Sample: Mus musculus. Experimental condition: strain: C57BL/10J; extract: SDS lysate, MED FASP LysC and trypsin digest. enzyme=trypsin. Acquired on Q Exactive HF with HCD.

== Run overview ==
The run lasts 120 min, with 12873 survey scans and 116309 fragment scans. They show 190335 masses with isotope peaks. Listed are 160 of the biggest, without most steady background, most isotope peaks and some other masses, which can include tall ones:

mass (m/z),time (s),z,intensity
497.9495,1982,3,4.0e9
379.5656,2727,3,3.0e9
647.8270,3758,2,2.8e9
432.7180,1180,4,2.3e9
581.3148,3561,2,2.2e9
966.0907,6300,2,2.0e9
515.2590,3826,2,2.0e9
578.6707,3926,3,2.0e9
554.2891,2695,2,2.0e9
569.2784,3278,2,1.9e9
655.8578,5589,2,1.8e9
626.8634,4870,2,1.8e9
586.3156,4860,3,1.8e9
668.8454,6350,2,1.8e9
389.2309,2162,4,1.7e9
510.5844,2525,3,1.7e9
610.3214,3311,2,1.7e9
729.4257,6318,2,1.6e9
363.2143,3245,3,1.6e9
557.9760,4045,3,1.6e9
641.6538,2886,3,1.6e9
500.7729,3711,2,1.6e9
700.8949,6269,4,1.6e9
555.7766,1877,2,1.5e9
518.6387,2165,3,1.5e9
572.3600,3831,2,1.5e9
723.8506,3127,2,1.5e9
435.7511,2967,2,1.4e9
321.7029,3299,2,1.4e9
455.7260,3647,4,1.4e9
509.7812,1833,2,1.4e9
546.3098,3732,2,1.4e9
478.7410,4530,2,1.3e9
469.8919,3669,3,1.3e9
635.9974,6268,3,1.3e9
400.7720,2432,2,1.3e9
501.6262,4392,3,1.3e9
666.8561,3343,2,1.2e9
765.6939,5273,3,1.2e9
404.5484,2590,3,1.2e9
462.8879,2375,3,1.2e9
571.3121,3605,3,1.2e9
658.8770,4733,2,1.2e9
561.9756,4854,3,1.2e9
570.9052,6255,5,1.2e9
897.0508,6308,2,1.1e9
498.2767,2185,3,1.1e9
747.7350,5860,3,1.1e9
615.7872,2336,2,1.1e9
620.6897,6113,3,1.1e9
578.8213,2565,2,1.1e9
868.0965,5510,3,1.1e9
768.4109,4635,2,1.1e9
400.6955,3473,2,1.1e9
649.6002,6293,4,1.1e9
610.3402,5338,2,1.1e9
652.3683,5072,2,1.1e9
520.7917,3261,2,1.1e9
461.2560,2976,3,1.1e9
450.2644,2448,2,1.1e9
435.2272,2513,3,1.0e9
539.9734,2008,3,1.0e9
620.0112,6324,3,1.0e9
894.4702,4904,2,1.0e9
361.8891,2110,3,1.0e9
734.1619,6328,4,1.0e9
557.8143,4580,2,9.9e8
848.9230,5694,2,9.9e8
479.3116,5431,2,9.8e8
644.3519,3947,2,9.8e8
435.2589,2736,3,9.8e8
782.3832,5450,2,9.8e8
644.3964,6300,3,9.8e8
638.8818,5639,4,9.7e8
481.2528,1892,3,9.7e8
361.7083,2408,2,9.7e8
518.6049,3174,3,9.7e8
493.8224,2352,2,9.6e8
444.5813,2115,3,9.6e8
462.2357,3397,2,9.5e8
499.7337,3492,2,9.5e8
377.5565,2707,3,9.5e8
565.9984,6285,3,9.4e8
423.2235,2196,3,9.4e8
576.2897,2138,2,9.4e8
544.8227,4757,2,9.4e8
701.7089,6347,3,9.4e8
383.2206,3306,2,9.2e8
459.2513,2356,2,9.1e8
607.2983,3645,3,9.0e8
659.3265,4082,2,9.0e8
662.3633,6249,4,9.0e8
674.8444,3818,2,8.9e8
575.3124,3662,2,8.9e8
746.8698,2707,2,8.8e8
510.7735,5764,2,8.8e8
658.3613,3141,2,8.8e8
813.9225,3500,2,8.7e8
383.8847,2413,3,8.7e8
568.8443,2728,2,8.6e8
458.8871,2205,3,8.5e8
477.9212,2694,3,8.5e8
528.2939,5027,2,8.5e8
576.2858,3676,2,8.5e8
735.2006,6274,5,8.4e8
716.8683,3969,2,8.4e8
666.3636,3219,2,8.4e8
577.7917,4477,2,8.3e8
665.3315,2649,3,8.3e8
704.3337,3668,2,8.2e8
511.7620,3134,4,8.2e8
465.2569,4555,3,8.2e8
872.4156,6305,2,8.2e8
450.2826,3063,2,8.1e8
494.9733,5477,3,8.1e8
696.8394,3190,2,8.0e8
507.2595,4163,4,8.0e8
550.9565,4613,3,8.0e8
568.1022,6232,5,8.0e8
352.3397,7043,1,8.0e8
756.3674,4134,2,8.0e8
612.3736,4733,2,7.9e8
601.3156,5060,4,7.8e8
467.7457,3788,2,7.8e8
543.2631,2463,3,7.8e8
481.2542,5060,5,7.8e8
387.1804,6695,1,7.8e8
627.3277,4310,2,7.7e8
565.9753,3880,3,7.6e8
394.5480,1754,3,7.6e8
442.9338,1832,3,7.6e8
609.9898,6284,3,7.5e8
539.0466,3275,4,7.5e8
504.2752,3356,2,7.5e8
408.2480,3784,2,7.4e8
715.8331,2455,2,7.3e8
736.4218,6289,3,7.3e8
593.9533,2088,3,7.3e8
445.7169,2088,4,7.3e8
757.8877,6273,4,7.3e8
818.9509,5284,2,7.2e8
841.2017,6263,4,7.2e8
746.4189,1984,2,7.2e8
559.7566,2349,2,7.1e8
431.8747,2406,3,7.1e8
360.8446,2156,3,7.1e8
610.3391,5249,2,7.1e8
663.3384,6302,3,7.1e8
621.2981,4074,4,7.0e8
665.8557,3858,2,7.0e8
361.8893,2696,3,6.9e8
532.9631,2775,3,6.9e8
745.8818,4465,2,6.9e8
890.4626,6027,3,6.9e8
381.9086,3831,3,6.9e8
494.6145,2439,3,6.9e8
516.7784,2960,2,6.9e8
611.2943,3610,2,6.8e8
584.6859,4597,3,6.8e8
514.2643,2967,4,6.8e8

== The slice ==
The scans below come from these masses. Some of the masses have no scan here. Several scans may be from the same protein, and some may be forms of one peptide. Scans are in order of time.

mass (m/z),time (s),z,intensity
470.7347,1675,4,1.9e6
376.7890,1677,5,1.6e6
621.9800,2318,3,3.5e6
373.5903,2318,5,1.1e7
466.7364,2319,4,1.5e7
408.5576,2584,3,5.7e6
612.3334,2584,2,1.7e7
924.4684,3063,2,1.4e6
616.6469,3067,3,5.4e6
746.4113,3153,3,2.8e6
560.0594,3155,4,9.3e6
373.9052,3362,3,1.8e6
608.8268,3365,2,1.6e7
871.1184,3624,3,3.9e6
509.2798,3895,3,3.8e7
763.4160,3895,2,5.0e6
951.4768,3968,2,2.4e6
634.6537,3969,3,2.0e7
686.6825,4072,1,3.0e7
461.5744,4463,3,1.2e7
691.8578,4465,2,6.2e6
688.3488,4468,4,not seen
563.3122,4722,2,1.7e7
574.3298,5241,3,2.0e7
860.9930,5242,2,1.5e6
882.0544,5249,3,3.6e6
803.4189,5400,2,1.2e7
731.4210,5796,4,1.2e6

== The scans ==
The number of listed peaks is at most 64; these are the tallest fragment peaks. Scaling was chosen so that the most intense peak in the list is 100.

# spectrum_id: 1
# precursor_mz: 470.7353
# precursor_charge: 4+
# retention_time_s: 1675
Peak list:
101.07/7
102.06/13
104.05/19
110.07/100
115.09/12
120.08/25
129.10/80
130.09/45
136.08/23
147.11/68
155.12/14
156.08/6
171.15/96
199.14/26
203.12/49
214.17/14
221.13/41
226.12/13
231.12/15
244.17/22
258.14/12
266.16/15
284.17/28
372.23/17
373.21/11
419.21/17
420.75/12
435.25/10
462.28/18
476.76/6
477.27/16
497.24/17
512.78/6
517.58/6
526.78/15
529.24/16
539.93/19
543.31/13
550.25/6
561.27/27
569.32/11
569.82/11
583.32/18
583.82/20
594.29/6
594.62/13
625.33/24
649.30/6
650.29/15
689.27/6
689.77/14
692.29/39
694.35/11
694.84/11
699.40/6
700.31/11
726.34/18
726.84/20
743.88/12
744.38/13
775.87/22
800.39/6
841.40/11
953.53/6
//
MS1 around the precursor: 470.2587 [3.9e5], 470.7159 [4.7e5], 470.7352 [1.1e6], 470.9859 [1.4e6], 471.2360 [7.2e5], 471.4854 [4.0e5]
Peaks accounted for: y1 +K (147.11), y2 +H (284.17), y5 +EAV (583.32), y9 2+ (529.24), y12 2+ +TRH (726.34), y13 2+ +V (775.87), y13 3+ (517.58), y14 2+ +M (841.40), y14 3+ (561.27), y15 3+ +V (594.29), b2 +VV (199.14), b11 2+ (649.30), y1-H2O (129.10), y1-NH3 (130.09), y2-H2O (266.16), y13-CH4SO 2+ (743.88), a2 (171.15), immonium E (102.06), immonium M (104.05), immonium H (110.07), y12 2+ isotope (726.84), y13-CH4SO 2+ isotope (744.38)
Sequence: VVMVTRHPDM(ox)DEAVHK (firm)
Protein: SH3 and multiple ankyrin repeat domains protein 1 (Shank1, D3YZU1)

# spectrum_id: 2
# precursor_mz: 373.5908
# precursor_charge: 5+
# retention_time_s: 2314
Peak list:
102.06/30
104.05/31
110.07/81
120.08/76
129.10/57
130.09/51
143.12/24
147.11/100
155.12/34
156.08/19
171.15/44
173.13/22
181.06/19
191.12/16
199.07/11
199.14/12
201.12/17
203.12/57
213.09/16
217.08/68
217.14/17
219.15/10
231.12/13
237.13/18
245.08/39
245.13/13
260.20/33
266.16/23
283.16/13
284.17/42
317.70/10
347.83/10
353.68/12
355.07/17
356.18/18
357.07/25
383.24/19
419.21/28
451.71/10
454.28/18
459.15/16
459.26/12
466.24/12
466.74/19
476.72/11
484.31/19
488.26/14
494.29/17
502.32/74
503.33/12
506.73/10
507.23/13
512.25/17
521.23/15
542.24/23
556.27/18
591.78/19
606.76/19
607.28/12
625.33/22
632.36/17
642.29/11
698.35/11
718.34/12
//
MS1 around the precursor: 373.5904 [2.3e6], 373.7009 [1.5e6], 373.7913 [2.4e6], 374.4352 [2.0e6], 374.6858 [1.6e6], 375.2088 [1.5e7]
Relative to scan 1, this peptide measures about 15.99 Da lighter. The peaks in common include scan 1's b2, y1 and y2. Shifted by that mass, divided by the ion's charge: scan 1's y9 2+ to 521.23, y12 2+ to 718.34, y13 3+ to 512.25.
Peaks accounted for: y1 +K (147.11), y2 +H (284.17), y3 +V (383.24), y4 +A (454.28), y6 +DE (698.35), y9 2+ +PDM (521.23), y9 3+ (347.83), y12 2+ +TRH (718.34), y13 3+ +V (512.25), b2 +VV (199.14), y1-H2O (129.10), y1-NH3 (130.09), y2-H2O (266.16), y5-H2O 2+ (283.16), a2 (171.15), int. PDMD (459.15), int. MVTR (488.26), int. VTRH (494.29), immonium E (102.06), immonium M (104.05), immonium H (110.07)
Sequence: VVMVTRHPDMDEAVHK (firm)
Protein: SH3 and multiple ankyrin repeat domains protein 1 (Shank1, D3YZU1)

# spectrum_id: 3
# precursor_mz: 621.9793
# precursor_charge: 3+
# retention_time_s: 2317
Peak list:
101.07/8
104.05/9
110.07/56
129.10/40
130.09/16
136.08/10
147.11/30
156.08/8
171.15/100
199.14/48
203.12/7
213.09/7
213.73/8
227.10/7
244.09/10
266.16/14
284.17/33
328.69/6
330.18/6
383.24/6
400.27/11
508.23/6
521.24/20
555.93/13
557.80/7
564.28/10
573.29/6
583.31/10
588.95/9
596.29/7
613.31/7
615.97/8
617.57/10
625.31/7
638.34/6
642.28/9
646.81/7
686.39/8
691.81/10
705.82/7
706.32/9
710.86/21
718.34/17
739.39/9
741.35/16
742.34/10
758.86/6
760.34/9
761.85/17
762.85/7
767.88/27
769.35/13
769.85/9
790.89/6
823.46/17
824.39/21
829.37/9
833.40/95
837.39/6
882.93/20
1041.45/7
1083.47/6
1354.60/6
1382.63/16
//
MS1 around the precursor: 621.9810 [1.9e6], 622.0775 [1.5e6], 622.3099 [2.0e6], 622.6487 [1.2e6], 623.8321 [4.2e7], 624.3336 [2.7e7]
The same neutral mass as scan 2, in a different charge state and at about the same time. Recurring here: that scan's b2, y1, y2, y3, y9 2+ and y12 2+.
Peaks accounted for: y1 +K (147.11), y2 +H (284.17), y3 +V (383.24), y9 2+ (521.24), y12 2+ +TRH (718.34), y13 2+ +V (767.88), y14 2+ +M (833.40), y14 3+ (555.93), y15 2+ +V (882.93), b2 +VV (199.14), b3 +M (330.18), b7 (823.46), b13 2+ (741.35), b14 2+ +V (790.89), y1-H2O (129.10), y1-NH3 (130.09), y2-H2O (266.16), y13-H2O 2+ (758.86), y14-H2O 2+ (824.39), a2 (171.15), precursor-H2O 3+ (615.97), int. PD (213.09), immonium M (104.05), immonium H (110.07)
Sequence: VVMVTRHPDMDEAVHK (firm)
Protein: SH3 and multiple ankyrin repeat domains protein 1 (Shank1, D3YZU1)

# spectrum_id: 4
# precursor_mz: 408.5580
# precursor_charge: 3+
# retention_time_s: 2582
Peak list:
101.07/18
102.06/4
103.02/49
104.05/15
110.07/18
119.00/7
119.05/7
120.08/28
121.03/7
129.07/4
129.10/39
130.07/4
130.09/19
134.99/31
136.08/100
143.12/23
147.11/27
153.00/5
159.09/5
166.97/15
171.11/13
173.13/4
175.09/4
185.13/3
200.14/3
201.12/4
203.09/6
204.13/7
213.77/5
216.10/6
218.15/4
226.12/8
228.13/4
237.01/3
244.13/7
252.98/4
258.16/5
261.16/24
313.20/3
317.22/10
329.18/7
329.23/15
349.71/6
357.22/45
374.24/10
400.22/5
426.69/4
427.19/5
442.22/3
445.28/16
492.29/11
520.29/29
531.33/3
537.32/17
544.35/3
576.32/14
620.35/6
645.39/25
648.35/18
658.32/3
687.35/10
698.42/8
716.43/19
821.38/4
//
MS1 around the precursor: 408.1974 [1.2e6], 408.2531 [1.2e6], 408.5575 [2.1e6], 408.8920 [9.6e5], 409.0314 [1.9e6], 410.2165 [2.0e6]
Peaks accounted for: y1 +K (147.11), y2 +N (261.16), y3 +L (374.24), y4 +A (445.28), y5 +M (576.32), b2 +RT (258.16), b3 +V (357.22), b4 +Y (520.29), b5 +Q (648.35), y1-H2O (129.10), y1-NH3 (130.09), y2-NH3 (244.13), y6-NH3 (687.35), a3 (329.23), a4 (492.29), a5 (620.35), int. TV-CO (173.13), int. MA-CO (175.09), int. AL (185.13), int. LN-CO (200.14), int. TV (201.12), int. MA (203.09), int. LN (228.13), immonium Q (101.07), immonium M (104.05), immonium Y (136.08)
Sequence: RTVYQMALNK (firm)
Protein: SH3 and multiple ankyrin repeat domains protein 1 (Shank1, D3YZU1)

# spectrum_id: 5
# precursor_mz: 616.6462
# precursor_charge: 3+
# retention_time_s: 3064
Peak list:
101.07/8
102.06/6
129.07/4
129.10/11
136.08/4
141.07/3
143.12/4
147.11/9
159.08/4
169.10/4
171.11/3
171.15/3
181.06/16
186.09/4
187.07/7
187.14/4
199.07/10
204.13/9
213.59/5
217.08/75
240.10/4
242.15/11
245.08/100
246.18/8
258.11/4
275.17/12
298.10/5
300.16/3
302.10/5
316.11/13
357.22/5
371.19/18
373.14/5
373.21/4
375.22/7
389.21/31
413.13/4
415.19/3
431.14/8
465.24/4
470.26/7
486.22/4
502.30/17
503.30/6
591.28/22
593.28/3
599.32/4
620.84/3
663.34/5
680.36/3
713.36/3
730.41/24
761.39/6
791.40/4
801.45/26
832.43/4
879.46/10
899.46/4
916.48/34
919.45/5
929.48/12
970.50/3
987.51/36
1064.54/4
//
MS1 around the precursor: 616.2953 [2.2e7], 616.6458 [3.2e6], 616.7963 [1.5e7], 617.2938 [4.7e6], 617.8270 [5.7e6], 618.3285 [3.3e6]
Peaks accounted for: y1 +K (147.11), y5 (591.28), y7 +AV (761.39), y8 +A (832.43), y9 +P (929.48), y9 2+ (465.24), b5 (663.34), b6 +Q (791.40), b7 +Q (919.45), y1-H2O (129.10), immonium Q (101.07), immonium E (102.06), immonium Y (136.08)
Sequence: KIEYEQQPAAVPSMEK (good)
Protein: SH3 and multiple ankyrin repeat domains protein 1 (Shank1, D3YZU1)
Probable co-eluting peptide: DEADADLINAGK (2+, m/z 616.29): y2 (204.13), b2 (245.08), y3 (275.17), b3 (316.11), y4 (389.21), b4 (431.14), y5 (502.30), y7 (730.41), y8 (801.45), y9 (916.48), y10 (987.51)

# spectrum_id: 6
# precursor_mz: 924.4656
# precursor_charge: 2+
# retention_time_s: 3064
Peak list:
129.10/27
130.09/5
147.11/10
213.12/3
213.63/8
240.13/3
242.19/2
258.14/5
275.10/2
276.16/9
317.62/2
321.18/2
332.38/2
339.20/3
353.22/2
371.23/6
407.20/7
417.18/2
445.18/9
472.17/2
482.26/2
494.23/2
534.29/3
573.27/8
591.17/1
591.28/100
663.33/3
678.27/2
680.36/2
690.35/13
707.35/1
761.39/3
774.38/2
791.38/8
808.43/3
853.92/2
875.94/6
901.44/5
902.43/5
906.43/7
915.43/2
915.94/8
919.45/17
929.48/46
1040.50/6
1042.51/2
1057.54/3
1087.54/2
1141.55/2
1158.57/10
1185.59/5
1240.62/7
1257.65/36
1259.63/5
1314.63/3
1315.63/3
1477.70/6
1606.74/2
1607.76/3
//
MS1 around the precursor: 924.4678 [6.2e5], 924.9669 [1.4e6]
Same neutral mass as scan 5, at another charge and at about the same time. Recurring here: scan 5's b5, b7, y1, y5, y7 and y9.
Peaks accounted for: y1 +K (147.11), y2 +E (276.16), y3 +M (407.20), y4 +S (494.23), y5 +P (591.28), y6 +V (690.35), y7 +A (761.39), y9 +PA (929.48), y10 +Q (1057.54), y11 +Q (1185.59), y12 +E (1314.63), y13 +Y (1477.70), y14 +E (1606.74), b2 +KI (242.19), b3 +E (371.23), b4 +Y (534.29), b5 +E (663.33), b7 +QQ (919.45), b9 +PA (1087.54), b10 +A (1158.57), b11 +V (1257.65), y1-H2O (129.10), y1-NH3 (130.09), y2-H2O (258.14), y5-H2O (573.27), y10-NH3 (1040.50), b3-H2O (353.22), b7-H2O (901.44), b7-NH3 (902.43), b10-NH3 (1141.55), b11-NH3 (1240.62), precursor-NH3 2+ (915.94), int. PAA (240.13), int. PAAV (339.20), int. PSME (445.18), y12 isotope (1315.63)
Sequence: KIEYEQQPAAVPSMEK (firm)
Protein: SH3 and multiple ankyrin repeat domains protein 1 (Shank1, D3YZU1)

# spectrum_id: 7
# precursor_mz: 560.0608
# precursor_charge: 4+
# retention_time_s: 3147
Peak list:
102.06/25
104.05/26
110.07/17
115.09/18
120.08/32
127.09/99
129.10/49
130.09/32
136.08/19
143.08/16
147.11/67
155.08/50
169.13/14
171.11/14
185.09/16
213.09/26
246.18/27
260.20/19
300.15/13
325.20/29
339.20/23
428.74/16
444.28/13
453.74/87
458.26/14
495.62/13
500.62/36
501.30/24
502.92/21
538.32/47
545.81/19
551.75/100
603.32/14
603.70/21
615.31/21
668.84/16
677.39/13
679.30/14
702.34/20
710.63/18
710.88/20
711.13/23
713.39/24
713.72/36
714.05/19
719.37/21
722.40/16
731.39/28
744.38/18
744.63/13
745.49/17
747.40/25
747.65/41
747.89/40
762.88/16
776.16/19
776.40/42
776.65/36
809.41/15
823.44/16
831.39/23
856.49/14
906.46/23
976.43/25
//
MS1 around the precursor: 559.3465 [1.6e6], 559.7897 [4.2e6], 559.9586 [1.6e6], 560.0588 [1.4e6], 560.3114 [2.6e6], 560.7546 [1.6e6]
Peaks accounted for: y1 +K (147.11), y2 +V (246.18), y13 2+ (731.39), y19 3+ (713.39), b6 (677.39), b6 2+ (339.20), y1-NH3 (130.09), a2 (129.10), immonium M (104.05), immonium H (110.07), y19 3+ isotope (713.72)
Sequence: VGHRQVVNMIRQGGNTLMVK (good)
Protein: SH3 and multiple ankyrin repeat domains protein 1 (Shank1, D3YZU1)

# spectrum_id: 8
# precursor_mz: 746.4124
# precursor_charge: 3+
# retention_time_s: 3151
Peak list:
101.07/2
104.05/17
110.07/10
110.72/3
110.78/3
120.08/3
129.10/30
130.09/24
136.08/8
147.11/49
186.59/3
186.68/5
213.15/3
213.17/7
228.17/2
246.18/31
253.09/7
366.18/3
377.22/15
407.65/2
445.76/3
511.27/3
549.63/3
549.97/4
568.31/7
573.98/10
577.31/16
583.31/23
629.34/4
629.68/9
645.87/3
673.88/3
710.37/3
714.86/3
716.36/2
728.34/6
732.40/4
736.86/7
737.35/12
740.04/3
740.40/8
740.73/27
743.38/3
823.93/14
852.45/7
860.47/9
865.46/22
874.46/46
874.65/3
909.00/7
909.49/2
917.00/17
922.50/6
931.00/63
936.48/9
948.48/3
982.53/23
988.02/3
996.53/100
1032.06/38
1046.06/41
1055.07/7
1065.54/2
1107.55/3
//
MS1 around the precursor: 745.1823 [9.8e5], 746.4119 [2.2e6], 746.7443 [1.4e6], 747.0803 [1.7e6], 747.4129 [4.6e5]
Peaks accounted for: y1 +K (147.11), y2 +V (246.18), y3 +M (377.22), b8 2+ (445.76), b9 2+ +M (511.27), b11 2+ +IR (645.87), b15 2+ (823.93), b16 2+ +T (874.46), b17 2+ +L (931.00), b18 2+ +M (996.53), b19 2+ +V (1046.06), y1-NH3 (130.09), y2-H2O (228.17), y18-H2O 2+ (1032.06), b16-H2O 2+ (865.46), a2 (129.10), precursor-H2O 3+ (740.40), precursor-NH3 3+ (740.73), immonium Q (101.07), immonium M (104.05), immonium H (110.07)
Sequence: VGHRQVVNMIRQGGNTLMVK (good)
Protein: SH3 and multiple ankyrin repeat domains protein 1 (Shank1, D3YZU1)

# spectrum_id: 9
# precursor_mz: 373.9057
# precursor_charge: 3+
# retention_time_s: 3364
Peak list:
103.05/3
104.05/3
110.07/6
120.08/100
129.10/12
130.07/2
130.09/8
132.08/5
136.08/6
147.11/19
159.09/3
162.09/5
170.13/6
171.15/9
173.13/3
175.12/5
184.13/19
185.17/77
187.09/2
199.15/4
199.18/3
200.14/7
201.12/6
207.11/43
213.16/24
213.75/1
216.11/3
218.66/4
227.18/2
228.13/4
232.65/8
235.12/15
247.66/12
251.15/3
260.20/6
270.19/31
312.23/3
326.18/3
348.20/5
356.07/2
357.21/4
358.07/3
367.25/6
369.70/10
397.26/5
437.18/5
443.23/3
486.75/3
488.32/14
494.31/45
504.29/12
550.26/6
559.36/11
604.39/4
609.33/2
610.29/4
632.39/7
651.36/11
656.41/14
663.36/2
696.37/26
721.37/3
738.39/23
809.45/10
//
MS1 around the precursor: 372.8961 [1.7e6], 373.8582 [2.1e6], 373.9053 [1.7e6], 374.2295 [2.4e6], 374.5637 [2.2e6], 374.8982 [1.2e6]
Peaks accounted for: y1 +R (175.12), y4 +ISL (488.32), y5 +A (559.36), y6 +P (656.41), b2 +RL (270.19), b3 +P (367.25), b3 2+ (184.13), b4 2+ +P (232.65), b6 +PA (632.39), a6 (604.39)
Sequence: RLPPPAISLR (firm)
Protein: SH3 and multiple ankyrin repeat domains protein 1 (Shank1, D3YZU1)
Probable co-eluting peptide: LVVISDPHIK (3+, m/z 374.23): y1 (147.11), b2 (213.16), y2 (260.20), b3 (312.23), y3 (397.26), y4 (494.31), y5 (609.33), y6 (696.37), y7 (809.45)

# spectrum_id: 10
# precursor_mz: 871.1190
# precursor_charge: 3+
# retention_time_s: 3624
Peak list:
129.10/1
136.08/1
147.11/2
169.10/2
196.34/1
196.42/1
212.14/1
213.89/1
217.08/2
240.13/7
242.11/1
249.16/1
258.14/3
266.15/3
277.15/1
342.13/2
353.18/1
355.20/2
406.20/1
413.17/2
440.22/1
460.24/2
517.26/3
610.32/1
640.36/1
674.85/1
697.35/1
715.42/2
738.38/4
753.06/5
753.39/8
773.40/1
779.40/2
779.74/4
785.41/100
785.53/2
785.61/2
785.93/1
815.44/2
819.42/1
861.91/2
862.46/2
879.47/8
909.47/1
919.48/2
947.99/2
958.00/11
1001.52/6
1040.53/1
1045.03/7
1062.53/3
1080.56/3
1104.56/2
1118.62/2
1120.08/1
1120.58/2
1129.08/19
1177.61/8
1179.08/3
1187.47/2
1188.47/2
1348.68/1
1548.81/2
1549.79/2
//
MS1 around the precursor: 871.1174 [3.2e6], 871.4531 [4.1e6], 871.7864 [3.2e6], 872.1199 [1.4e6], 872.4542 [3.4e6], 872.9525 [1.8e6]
Peaks accounted for: y1 +K (147.11), y4 +PSE (460.24), y5 +G (517.26), y9 (879.47), y13 (1348.68), y13 2+ (674.85), y16 2+ +PAL (815.44), y18 2+ +TS (909.47), y19 2+ +P (958.00), y20 2+ +S (1001.52), y21 2+ +S (1045.03), y22 2+ +A (1080.56), y23 2+ +P (1129.08), y24 2+ +P (1177.61), y24 3+ (785.41), b3 +GSL (258.14), b4 +P (355.20), b7 +PAS (610.32), b8 +S (697.35), y1-H2O (129.10), y23-H2O 2+ (1120.08), y23-NH3 2+ (1120.58), b3-H2O (240.13), int. GPS (242.11), int. PPA (266.15), int. PPAS (353.18), int. PPASS (440.22)
Sequence: GSLPPASSPTSPALPRSEPPPAGPSEK (firm)
Protein: SH3 and multiple ankyrin repeat domains protein 1 (Shank1, D3YZU1)

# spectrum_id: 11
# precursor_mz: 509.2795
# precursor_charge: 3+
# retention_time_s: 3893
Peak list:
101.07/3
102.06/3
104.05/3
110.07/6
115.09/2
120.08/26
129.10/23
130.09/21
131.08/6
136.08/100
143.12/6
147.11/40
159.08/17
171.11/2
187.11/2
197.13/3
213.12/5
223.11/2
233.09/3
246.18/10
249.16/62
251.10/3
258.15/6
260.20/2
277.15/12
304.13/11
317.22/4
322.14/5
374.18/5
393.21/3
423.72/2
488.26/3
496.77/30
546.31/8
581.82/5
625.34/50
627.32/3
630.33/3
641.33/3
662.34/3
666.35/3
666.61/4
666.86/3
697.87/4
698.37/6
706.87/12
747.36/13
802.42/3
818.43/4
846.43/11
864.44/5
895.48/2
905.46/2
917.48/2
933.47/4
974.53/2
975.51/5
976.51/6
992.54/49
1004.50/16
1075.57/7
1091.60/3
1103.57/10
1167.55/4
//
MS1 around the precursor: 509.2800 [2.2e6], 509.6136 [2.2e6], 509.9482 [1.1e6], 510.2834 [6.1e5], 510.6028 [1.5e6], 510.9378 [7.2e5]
Peaks accounted for: y1 +K (147.11), y2 +V (246.18), y3 +A (317.22), y8 (895.48), y9 +P (992.54), y9 2+ (496.77), y10 +V (1091.60), y10 2+ (546.31), y11 2+ +A (581.82), y12 2+ +S (625.34), y13 2+ +Y (706.87), b2 +LY (277.15), y1-H2O (129.10), y1-NH3 (130.09), y9-H2O (974.53), y9-NH3 (975.51), y9-NH3 2+ (488.26), y13-H2O 2+ (697.87), a2 (249.16), int. SA-CO (131.08), int. AV-CO (143.12), int. SA (159.08), int. AV (171.11), int. VP (197.13), int. YS-CO (223.11), int. YS-H2O (233.09), int. YS (251.10), int. SAV (258.15), int. YSA-H2O (304.13), int. YSA (322.14), immonium M (104.05), immonium F (120.08), immonium Y (136.08), y13-H2O 2+ isotope (698.37)
Sequence: LYSAVPGRSFMAVK (firm)
Protein: SH3 and multiple ankyrin repeat domains protein 1 (Shank1, D3YZU1)

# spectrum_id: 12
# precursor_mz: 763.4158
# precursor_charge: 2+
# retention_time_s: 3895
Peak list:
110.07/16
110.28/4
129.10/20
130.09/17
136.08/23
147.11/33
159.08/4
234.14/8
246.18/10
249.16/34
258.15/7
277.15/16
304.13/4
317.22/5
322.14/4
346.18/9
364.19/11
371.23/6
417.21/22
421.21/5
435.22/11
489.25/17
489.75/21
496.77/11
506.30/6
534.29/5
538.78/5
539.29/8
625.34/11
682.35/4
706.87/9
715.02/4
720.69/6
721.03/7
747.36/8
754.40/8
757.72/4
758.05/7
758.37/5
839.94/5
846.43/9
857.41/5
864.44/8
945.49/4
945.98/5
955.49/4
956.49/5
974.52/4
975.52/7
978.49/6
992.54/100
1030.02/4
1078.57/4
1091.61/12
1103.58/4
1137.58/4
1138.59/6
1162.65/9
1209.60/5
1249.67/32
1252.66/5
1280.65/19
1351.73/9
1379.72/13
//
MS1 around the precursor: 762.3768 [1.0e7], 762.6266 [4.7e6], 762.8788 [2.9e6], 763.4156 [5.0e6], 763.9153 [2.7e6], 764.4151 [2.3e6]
Same neutral mass as scan 11, in a different charge state and at about the same time. The peaks in common include scan 11's y1, y2, y3, y9, y9 2+, y10, y12 2+ and y13 2+.
Peaks accounted for: y1 +K (147.11), y2 +V (246.18), y3 +A (317.22), y9 (992.54), y9 2+ (496.77), y10 +V (1091.61), y11 +A (1162.65), y12 +S (1249.67), y12 2+ (625.34), y13 2+ +Y (706.87), b2 +LY (277.15), b3 +S (364.19), b4 +A (435.22), b5 +V (534.29), b10 (1078.57), b11 +M (1209.60), b12 +A (1280.65), b13 +V (1379.72), y1-H2O (129.10), y1-NH3 (130.09), y9-H2O (974.52), y9-NH3 (975.52), b3-H2O (346.18), b4-H2O (417.21), a2 (249.16), a5 (506.30), a12 (1252.66), a13 (1351.73), int. SA (159.08), int. SAV (258.15), int. YSA-H2O (304.13), int. YSA (322.14), int. YSAV (421.21), immonium Y (136.08)
Sequence: LYSAVPGRSFMAVK (firm)
Protein: SH3 and multiple ankyrin repeat domains protein 1 (Shank1, D3YZU1)

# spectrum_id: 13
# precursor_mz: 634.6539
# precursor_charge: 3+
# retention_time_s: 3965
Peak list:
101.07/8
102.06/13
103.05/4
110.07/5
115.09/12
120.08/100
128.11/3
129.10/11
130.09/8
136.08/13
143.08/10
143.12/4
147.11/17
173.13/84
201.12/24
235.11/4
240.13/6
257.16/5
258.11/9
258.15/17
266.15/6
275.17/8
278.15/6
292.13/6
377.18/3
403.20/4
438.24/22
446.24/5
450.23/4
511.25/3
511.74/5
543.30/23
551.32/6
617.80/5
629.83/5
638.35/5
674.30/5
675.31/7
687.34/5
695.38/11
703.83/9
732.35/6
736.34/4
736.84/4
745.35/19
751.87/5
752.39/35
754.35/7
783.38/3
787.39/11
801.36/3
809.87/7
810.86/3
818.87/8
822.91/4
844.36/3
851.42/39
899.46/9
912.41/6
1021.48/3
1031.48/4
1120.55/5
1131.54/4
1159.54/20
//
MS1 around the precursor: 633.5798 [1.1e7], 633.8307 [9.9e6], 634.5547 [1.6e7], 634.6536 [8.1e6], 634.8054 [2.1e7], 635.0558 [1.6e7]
Peaks accounted for: y1 +K (147.11), y2 +M (278.15), y4 +PA (446.24), y5 +P (543.30), y11 2+ (629.83), y12 2+ +D (687.34), y13 2+ +E (751.87), y14 2+ +A (787.39), y15 2+ +A (822.91), y16 2+ +G (851.42), b2 +SI (201.12), b3 +G (258.15), y1-H2O (129.10), y1-NH3 (130.09), b3-H2O (240.13), a2 (173.13), int. APP (266.15), immonium E (102.06), immonium Y (136.08)
Sequence: SIGAAEDDRPYLAPPAMK (firm)
Protein: SH3 and multiple ankyrin repeat domains protein 1 (Shank1, D3YZU1)

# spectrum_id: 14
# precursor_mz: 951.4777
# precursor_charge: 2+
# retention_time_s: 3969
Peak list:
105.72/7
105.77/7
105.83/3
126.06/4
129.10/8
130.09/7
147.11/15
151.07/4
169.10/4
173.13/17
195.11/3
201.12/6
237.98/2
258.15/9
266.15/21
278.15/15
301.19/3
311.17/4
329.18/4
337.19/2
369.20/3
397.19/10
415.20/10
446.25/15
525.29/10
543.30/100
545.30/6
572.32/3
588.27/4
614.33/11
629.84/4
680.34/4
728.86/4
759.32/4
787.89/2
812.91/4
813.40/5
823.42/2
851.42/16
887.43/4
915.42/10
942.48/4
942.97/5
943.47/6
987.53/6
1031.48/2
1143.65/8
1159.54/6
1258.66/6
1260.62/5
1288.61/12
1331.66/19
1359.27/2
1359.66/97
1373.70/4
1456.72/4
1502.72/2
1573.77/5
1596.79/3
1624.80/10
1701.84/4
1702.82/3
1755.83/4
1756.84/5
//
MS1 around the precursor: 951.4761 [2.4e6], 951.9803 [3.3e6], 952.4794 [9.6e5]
The same neutral mass as scan 13, in a different charge state and at about the same time. Shared peaks include that scan's b2, b3, y1, y2, y4, y5, y11 2+ and y16 2+.
Peaks accounted for: y1 +K (147.11), y2 +M (278.15), y4 +PA (446.25), y5 +P (543.30), y6 +A (614.33), y9 +PYL (987.53), y10 +R (1143.65), y10 2+ (572.32), y11 +D (1258.66), y11 2+ (629.84), y12 +D (1373.70), y13 +E (1502.72), y14 +A (1573.77), y16 +GA (1701.84), y16 2+ (851.42), b2 +SI (201.12), b3 +G (258.15), b4 +A (329.18), b8 (759.32), b9 +R (915.42), b11 2+ +PY (588.27), b12 +L (1288.61), b13 +A (1359.66), b13 2+ (680.34), b14 +P (1456.72), b14 2+ (728.86), b16 +PA (1624.80), b16 2+ (812.91), b17 +M (1755.83), y1-H2O (129.10), y1-NH3 (130.09), b4-H2O (311.17), a2 (173.13), a4 (301.19), a12 (1260.62), a13 (1331.66), precursor-H2O 2+ (942.48), precursor-NH3 2+ (942.97), int. AP (169.10), int. PP (195.11), int. APP (266.15), int. APPA (337.19), int. PPAM (397.19), b16 2+ isotope (813.40), precursor-NH3 2+ isotope (943.47), b17 isotope (1756.84)
Sequence: SIGAAEDDRPYLAPPAMK (firm)
Protein: SH3 and multiple ankyrin repeat domains protein 1 (Shank1, D3YZU1)

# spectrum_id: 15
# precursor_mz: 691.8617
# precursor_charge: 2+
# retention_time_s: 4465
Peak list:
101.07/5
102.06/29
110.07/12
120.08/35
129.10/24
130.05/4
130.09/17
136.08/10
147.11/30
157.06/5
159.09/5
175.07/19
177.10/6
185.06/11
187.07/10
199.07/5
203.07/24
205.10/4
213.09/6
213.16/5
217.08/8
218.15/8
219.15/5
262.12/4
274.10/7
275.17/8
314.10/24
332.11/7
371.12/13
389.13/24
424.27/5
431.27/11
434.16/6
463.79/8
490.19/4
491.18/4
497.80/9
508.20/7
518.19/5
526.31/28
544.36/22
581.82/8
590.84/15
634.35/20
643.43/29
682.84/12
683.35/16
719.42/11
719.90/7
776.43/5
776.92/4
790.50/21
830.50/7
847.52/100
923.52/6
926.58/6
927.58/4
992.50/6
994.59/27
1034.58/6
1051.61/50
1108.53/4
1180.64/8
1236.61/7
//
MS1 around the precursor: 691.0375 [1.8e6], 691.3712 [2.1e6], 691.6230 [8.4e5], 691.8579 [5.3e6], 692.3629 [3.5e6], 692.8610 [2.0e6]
Peaks accounted for: y1 +K (147.11), y2 +A (218.15), y3 +G (275.17), y4 +R (431.27), y5 +L (544.36), y6 +V (643.43), y7 +F (790.50), y8 +G (847.52), y8 2+ (424.27), y9 +F (994.59), y9 2+ (497.80), y10 +G (1051.61), y10 2+ (526.31), y11 +E (1180.64), y12 2+ +S (634.35), b2 +DS (203.07), b3 +E (332.11), b4 +G (389.13), b10 (1108.53), b12 +GA (1236.61), y1-H2O (129.10), y1-NH3 (130.09), y8-NH3 (830.50), y10-NH3 (1034.58), y11-H2O 2+ (581.82), b2-H2O (185.06), b3-H2O (314.10), b4-H2O (371.12), b5-H2O (518.19), a2 (175.07), precursor-NH3 2+ (683.35), int. GF-CO (177.10), int. EG (187.07), int. SE-H2O (199.07), int. GF (205.10), int. VL (213.16), int. SE (217.08), int. GFG (262.12), int. SEG (274.10), immonium E (102.06), immonium F (120.08)
Sequence: DSEGFGFVLRGAK (firm)
Protein: SH3 and multiple ankyrin repeat domains protein 1 (Shank1, D3YZU1)

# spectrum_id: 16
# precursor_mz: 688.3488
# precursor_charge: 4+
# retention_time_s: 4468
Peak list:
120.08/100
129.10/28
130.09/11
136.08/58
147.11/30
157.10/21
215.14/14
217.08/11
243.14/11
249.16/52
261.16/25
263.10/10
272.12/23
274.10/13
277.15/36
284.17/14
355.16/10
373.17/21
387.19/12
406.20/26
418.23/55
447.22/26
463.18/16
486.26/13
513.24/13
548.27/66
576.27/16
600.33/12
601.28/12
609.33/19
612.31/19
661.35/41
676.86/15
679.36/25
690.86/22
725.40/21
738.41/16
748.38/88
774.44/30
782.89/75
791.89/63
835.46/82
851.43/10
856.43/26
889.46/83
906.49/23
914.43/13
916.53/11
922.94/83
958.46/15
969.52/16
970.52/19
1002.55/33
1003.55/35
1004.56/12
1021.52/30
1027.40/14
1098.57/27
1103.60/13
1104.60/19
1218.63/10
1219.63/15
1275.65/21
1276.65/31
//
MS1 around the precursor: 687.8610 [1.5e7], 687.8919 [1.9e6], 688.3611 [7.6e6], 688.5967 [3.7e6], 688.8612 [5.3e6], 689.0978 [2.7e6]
Peaks accounted for: y1 +K (147.11), y6 (738.41), y7 +P (835.46), y7 2+ (418.23), y8 +A (906.49), y9 +D (1021.52), b10 2+ (609.33), b11 2+ +Y (690.86), b12 2+ +D (748.38), b13 2+ +S (791.89), b15 2+ +FD (922.94), b16 2+ +A (958.46), y1-H2O (129.10), y1-NH3 (130.09), y8-NH3 (889.46), b10-H2O 2+ (600.33), b13-H2O 2+ (782.89), b15-NH3 2+ (914.43), int. VG (157.10), int. YI-CO (249.16), int. FD (263.10), int. YI (277.15), int. PSDY (463.18), int. PSDYI (576.27), immonium F (120.08), immonium Y (136.08)
Sequence: RLFRHYTVGSYDSFDAPSDYIIK (good)
Protein: a variant or close relative of SH3 and multiple ankyrin repeat domains protein 1 (Shank1, D3YZU1)

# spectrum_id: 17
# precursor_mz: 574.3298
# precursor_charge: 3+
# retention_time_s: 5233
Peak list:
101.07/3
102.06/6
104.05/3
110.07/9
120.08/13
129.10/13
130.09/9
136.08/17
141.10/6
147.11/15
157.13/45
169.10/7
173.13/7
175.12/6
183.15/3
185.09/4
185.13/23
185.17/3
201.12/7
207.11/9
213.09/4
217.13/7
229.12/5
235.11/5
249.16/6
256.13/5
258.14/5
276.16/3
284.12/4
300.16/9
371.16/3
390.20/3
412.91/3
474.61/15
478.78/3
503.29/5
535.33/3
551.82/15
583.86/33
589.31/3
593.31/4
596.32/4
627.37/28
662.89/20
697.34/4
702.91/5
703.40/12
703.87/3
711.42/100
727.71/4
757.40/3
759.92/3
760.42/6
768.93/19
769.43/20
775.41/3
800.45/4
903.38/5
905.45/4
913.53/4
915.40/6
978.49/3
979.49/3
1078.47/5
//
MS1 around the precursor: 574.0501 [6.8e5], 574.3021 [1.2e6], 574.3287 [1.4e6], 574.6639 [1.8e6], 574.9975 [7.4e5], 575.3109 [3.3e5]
Peaks accounted for: y1 +R (175.12), y9 2+ (478.78), y10 2+ +L (535.33), y11 2+ +P (583.86), y12 2+ +S (627.37), y13 2+ +A (662.89), y14 2+ +P (711.42), y14 3+ (474.61), y15 2+ +D (768.93), b2 +AL (185.13), b3 +D (300.16), y7-NH3 (769.43), y15-H2O 2+ (759.92), y15-NH3 2+ (760.42), a2 (157.13), int. PA-CO (141.10), int. PA (169.10), int. SP (185.09), int. LD-CO (201.12), int. DP (213.09), int. LD (229.12), int. PAS (256.13), int. DPA (284.12), int. DPAS (371.16), immonium E (102.06)
Sequence: ALDPASPLGLALAARER (firm)
Protein: SH3 and multiple ankyrin repeat domains protein 1 (Shank1, D3YZU1)

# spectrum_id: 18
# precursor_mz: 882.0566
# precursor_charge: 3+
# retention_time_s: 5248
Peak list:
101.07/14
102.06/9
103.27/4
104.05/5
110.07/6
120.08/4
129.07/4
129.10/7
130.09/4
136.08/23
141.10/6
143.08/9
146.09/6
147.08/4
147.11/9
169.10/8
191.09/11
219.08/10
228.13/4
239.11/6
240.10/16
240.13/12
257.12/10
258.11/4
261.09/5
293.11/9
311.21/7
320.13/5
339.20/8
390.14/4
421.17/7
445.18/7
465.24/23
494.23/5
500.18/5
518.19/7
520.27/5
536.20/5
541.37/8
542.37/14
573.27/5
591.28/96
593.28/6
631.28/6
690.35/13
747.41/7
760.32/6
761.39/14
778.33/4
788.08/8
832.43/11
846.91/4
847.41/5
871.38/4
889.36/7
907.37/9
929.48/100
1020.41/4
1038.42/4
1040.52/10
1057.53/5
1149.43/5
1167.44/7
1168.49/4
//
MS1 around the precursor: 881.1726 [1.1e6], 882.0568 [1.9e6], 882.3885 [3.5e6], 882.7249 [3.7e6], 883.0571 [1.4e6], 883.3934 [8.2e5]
Peaks accounted for: y1 +K (147.11), y4 +SME (494.23), y5 +P (591.28), y6 +V (690.35), y7 +A (761.39), y8 +A (832.43), y9 +P (929.48), y9 2+ (465.24), y10 +Q (1057.53), b2 +SM (219.08), b3 +T (320.13), b5 +SE (536.20), b7 +LE (778.33), b8 +E (907.37), b9 +M (1038.42), b10 +E (1167.44), y1-H2O (129.10), y1-NH3 (130.09), y5-H2O (573.27), y10-NH3 (1040.52), y10-H2O 2+ (520.27), b5-H2O (518.19), b6-H2O (631.28), b7-H2O (760.32), b8-H2O (889.36), b9-H2O (1020.41), b10-H2O (1149.43), a2 (191.09), int. PA-CO (141.10), int. AA (143.08), int. PA (169.10), int. EQ-H2O (240.10), int. PAA (240.13), int. QQ (257.12), int. EQ (258.11), int. EM (261.09), int. EY (293.11), int. PAAV (339.20), int. EEM (390.14), int. YEQ (421.17), int. PSME (445.18), immonium Q (101.07), immonium E (102.06), immonium M (104.05), immonium Y (136.08)
Sequence: SMTSELEEMEYEQQPAAVPSMEK (firm)
Protein: a variant or close relative of SH3 and multiple ankyrin repeat domains protein 1 (Shank1, D3YZU1)

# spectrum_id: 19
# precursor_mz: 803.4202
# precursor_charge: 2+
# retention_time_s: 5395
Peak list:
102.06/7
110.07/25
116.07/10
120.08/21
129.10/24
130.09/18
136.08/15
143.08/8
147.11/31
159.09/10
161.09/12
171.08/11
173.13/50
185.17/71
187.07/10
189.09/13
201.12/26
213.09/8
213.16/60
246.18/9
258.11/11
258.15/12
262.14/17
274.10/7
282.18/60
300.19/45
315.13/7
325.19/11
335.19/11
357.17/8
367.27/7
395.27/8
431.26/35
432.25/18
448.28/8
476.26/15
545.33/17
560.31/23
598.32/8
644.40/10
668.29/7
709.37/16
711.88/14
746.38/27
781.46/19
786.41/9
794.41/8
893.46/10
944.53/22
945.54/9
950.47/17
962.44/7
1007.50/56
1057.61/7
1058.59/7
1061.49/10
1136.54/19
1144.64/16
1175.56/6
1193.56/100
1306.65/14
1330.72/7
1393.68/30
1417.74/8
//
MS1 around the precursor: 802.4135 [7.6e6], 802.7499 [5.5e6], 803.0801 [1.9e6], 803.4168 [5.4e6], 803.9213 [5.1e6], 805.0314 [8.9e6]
Peaks accounted for: y1 +K (147.11), y2 +V (246.18), y4 +GQ (431.26), y5 +E (560.31), y6 +W (746.38), y7 +F (893.46), y8 +G (950.47), y9 +G (1007.50), y10 +E (1136.54), y11 +G (1193.56), y12 +I (1306.65), y13 +S (1393.68), b2 +VL (213.16), b3 +S (300.19), y1-H2O (129.10), y1-NH3 (130.09), b3-H2O (282.18), b4-H2O (395.27), a2 (185.17), precursor-H2O 2+ (794.41), int. LS-CO (173.13), int. GE (187.07), int. LS (201.12), int. SIG (258.15), int. EGQ (315.13), immonium E (102.06), immonium F (120.08), immonium W (159.09)
Sequence: VLSIGEGGFWEGQVK (firm)
Protein: SH3 and multiple ankyrin repeat domains protein 1 (Shank1, D3YZU1)

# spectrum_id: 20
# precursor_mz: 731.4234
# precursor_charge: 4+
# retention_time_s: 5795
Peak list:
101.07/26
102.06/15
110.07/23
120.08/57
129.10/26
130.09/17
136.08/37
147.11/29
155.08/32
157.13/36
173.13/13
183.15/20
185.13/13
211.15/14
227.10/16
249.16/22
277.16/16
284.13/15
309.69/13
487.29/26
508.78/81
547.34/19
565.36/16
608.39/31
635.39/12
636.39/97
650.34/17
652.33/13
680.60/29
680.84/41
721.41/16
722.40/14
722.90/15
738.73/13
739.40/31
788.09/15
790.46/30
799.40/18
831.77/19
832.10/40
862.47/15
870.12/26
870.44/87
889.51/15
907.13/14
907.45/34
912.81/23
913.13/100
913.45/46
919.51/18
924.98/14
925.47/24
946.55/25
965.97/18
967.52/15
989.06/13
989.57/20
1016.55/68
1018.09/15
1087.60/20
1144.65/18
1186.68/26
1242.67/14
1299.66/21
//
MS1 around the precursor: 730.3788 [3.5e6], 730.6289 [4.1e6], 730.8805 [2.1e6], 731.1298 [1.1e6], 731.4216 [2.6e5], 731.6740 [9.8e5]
Peaks accounted for: y1 +K (147.11), y5 (487.29), y7 +PH (721.41), y9 +PT (919.51), y10 +P (1016.55), y10 2+ (508.78), y12 +PE (1242.67), y13 +G (1299.66), y13 2+ (650.34), y19 2+ (989.06), b5 (565.36), b6 +A (636.39), b8 +PG (790.46), b9 +V (889.51), b10 +G (946.55), b13 2+ +PLL (635.39), y1-H2O (129.10), y1-NH3 (130.09), b5-H2O (547.34), b6-H2O 2+ (309.69), a6 (608.39), int. GPE (284.13), immonium Q (101.07), immonium E (102.06), immonium H (110.07)
Sequence: RLPPTAPGVGPLLLQLGPEPPTPHPGVSK (good)
Protein: SH3 and multiple ankyrin repeat domains protein 1 (Shank1, D3YZU1)

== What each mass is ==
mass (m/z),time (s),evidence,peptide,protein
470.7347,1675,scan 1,VVMVTRHPDM(ox)DEAVHK,Shank1
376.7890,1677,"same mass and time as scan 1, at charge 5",VVMVTRHPDM(ox)DEAVHK,Shank1
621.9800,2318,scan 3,VVMVTRHPDMDEAVHK,Shank1
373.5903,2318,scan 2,VVMVTRHPDMDEAVHK,Shank1
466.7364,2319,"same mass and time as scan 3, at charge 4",VVMVTRHPDMDEAVHK,Shank1
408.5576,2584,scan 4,RTVYQMALNK,Shank1
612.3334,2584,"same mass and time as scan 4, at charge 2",RTVYQMALNK,Shank1
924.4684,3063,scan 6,KIEYEQQPAAVPSMEK,Shank1
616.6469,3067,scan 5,KIEYEQQPAAVPSMEK,Shank1
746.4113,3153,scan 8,VGHRQVVNMIRQGGNTLMVK,Shank1
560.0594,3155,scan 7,VGHRQVVNMIRQGGNTLMVK,Shank1
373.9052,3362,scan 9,RLPPPAISLR,Shank1
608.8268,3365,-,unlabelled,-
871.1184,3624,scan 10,GSLPPASSPTSPALPRSEPPPAGPSEK,Shank1
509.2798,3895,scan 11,LYSAVPGRSFMAVK,Shank1
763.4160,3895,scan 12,LYSAVPGRSFMAVK,Shank1
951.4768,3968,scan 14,SIGAAEDDRPYLAPPAMK,Shank1
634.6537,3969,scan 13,SIGAAEDDRPYLAPPAMK,Shank1
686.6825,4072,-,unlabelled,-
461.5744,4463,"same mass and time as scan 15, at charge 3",DSEGFGFVLRGAK,Shank1
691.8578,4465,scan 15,DSEGFGFVLRGAK,Shank1
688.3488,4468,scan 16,RLFRHYTVGSYDSFDAPSDYIIK,a variant or close relative of Shank1
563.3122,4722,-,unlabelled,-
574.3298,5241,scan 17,ALDPASPLGLALAARER,Shank1
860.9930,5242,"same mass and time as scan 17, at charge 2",ALDPASPLGLALAARER,Shank1
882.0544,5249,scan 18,SMTSELEEMEYEQQPAAVPSMEK,a variant or close relative of Shank1
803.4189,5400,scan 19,VLSIGEGGFWEGQVK,Shank1
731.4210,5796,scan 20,RLPPTAPGVGPLLLQLGPEPPTPHPGVSK,Shank1

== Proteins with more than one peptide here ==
- Scans 1, 2, 3, 4, 5, 6, 7, 8, 9, 10, 11, 12, 13, 14, 15, 16, 17, 18, 19 and 20: 14 peptides of SH3 and multiple ankyrin repeat domains protein 1 (Shank1, D3YZU1) or of its close relatives.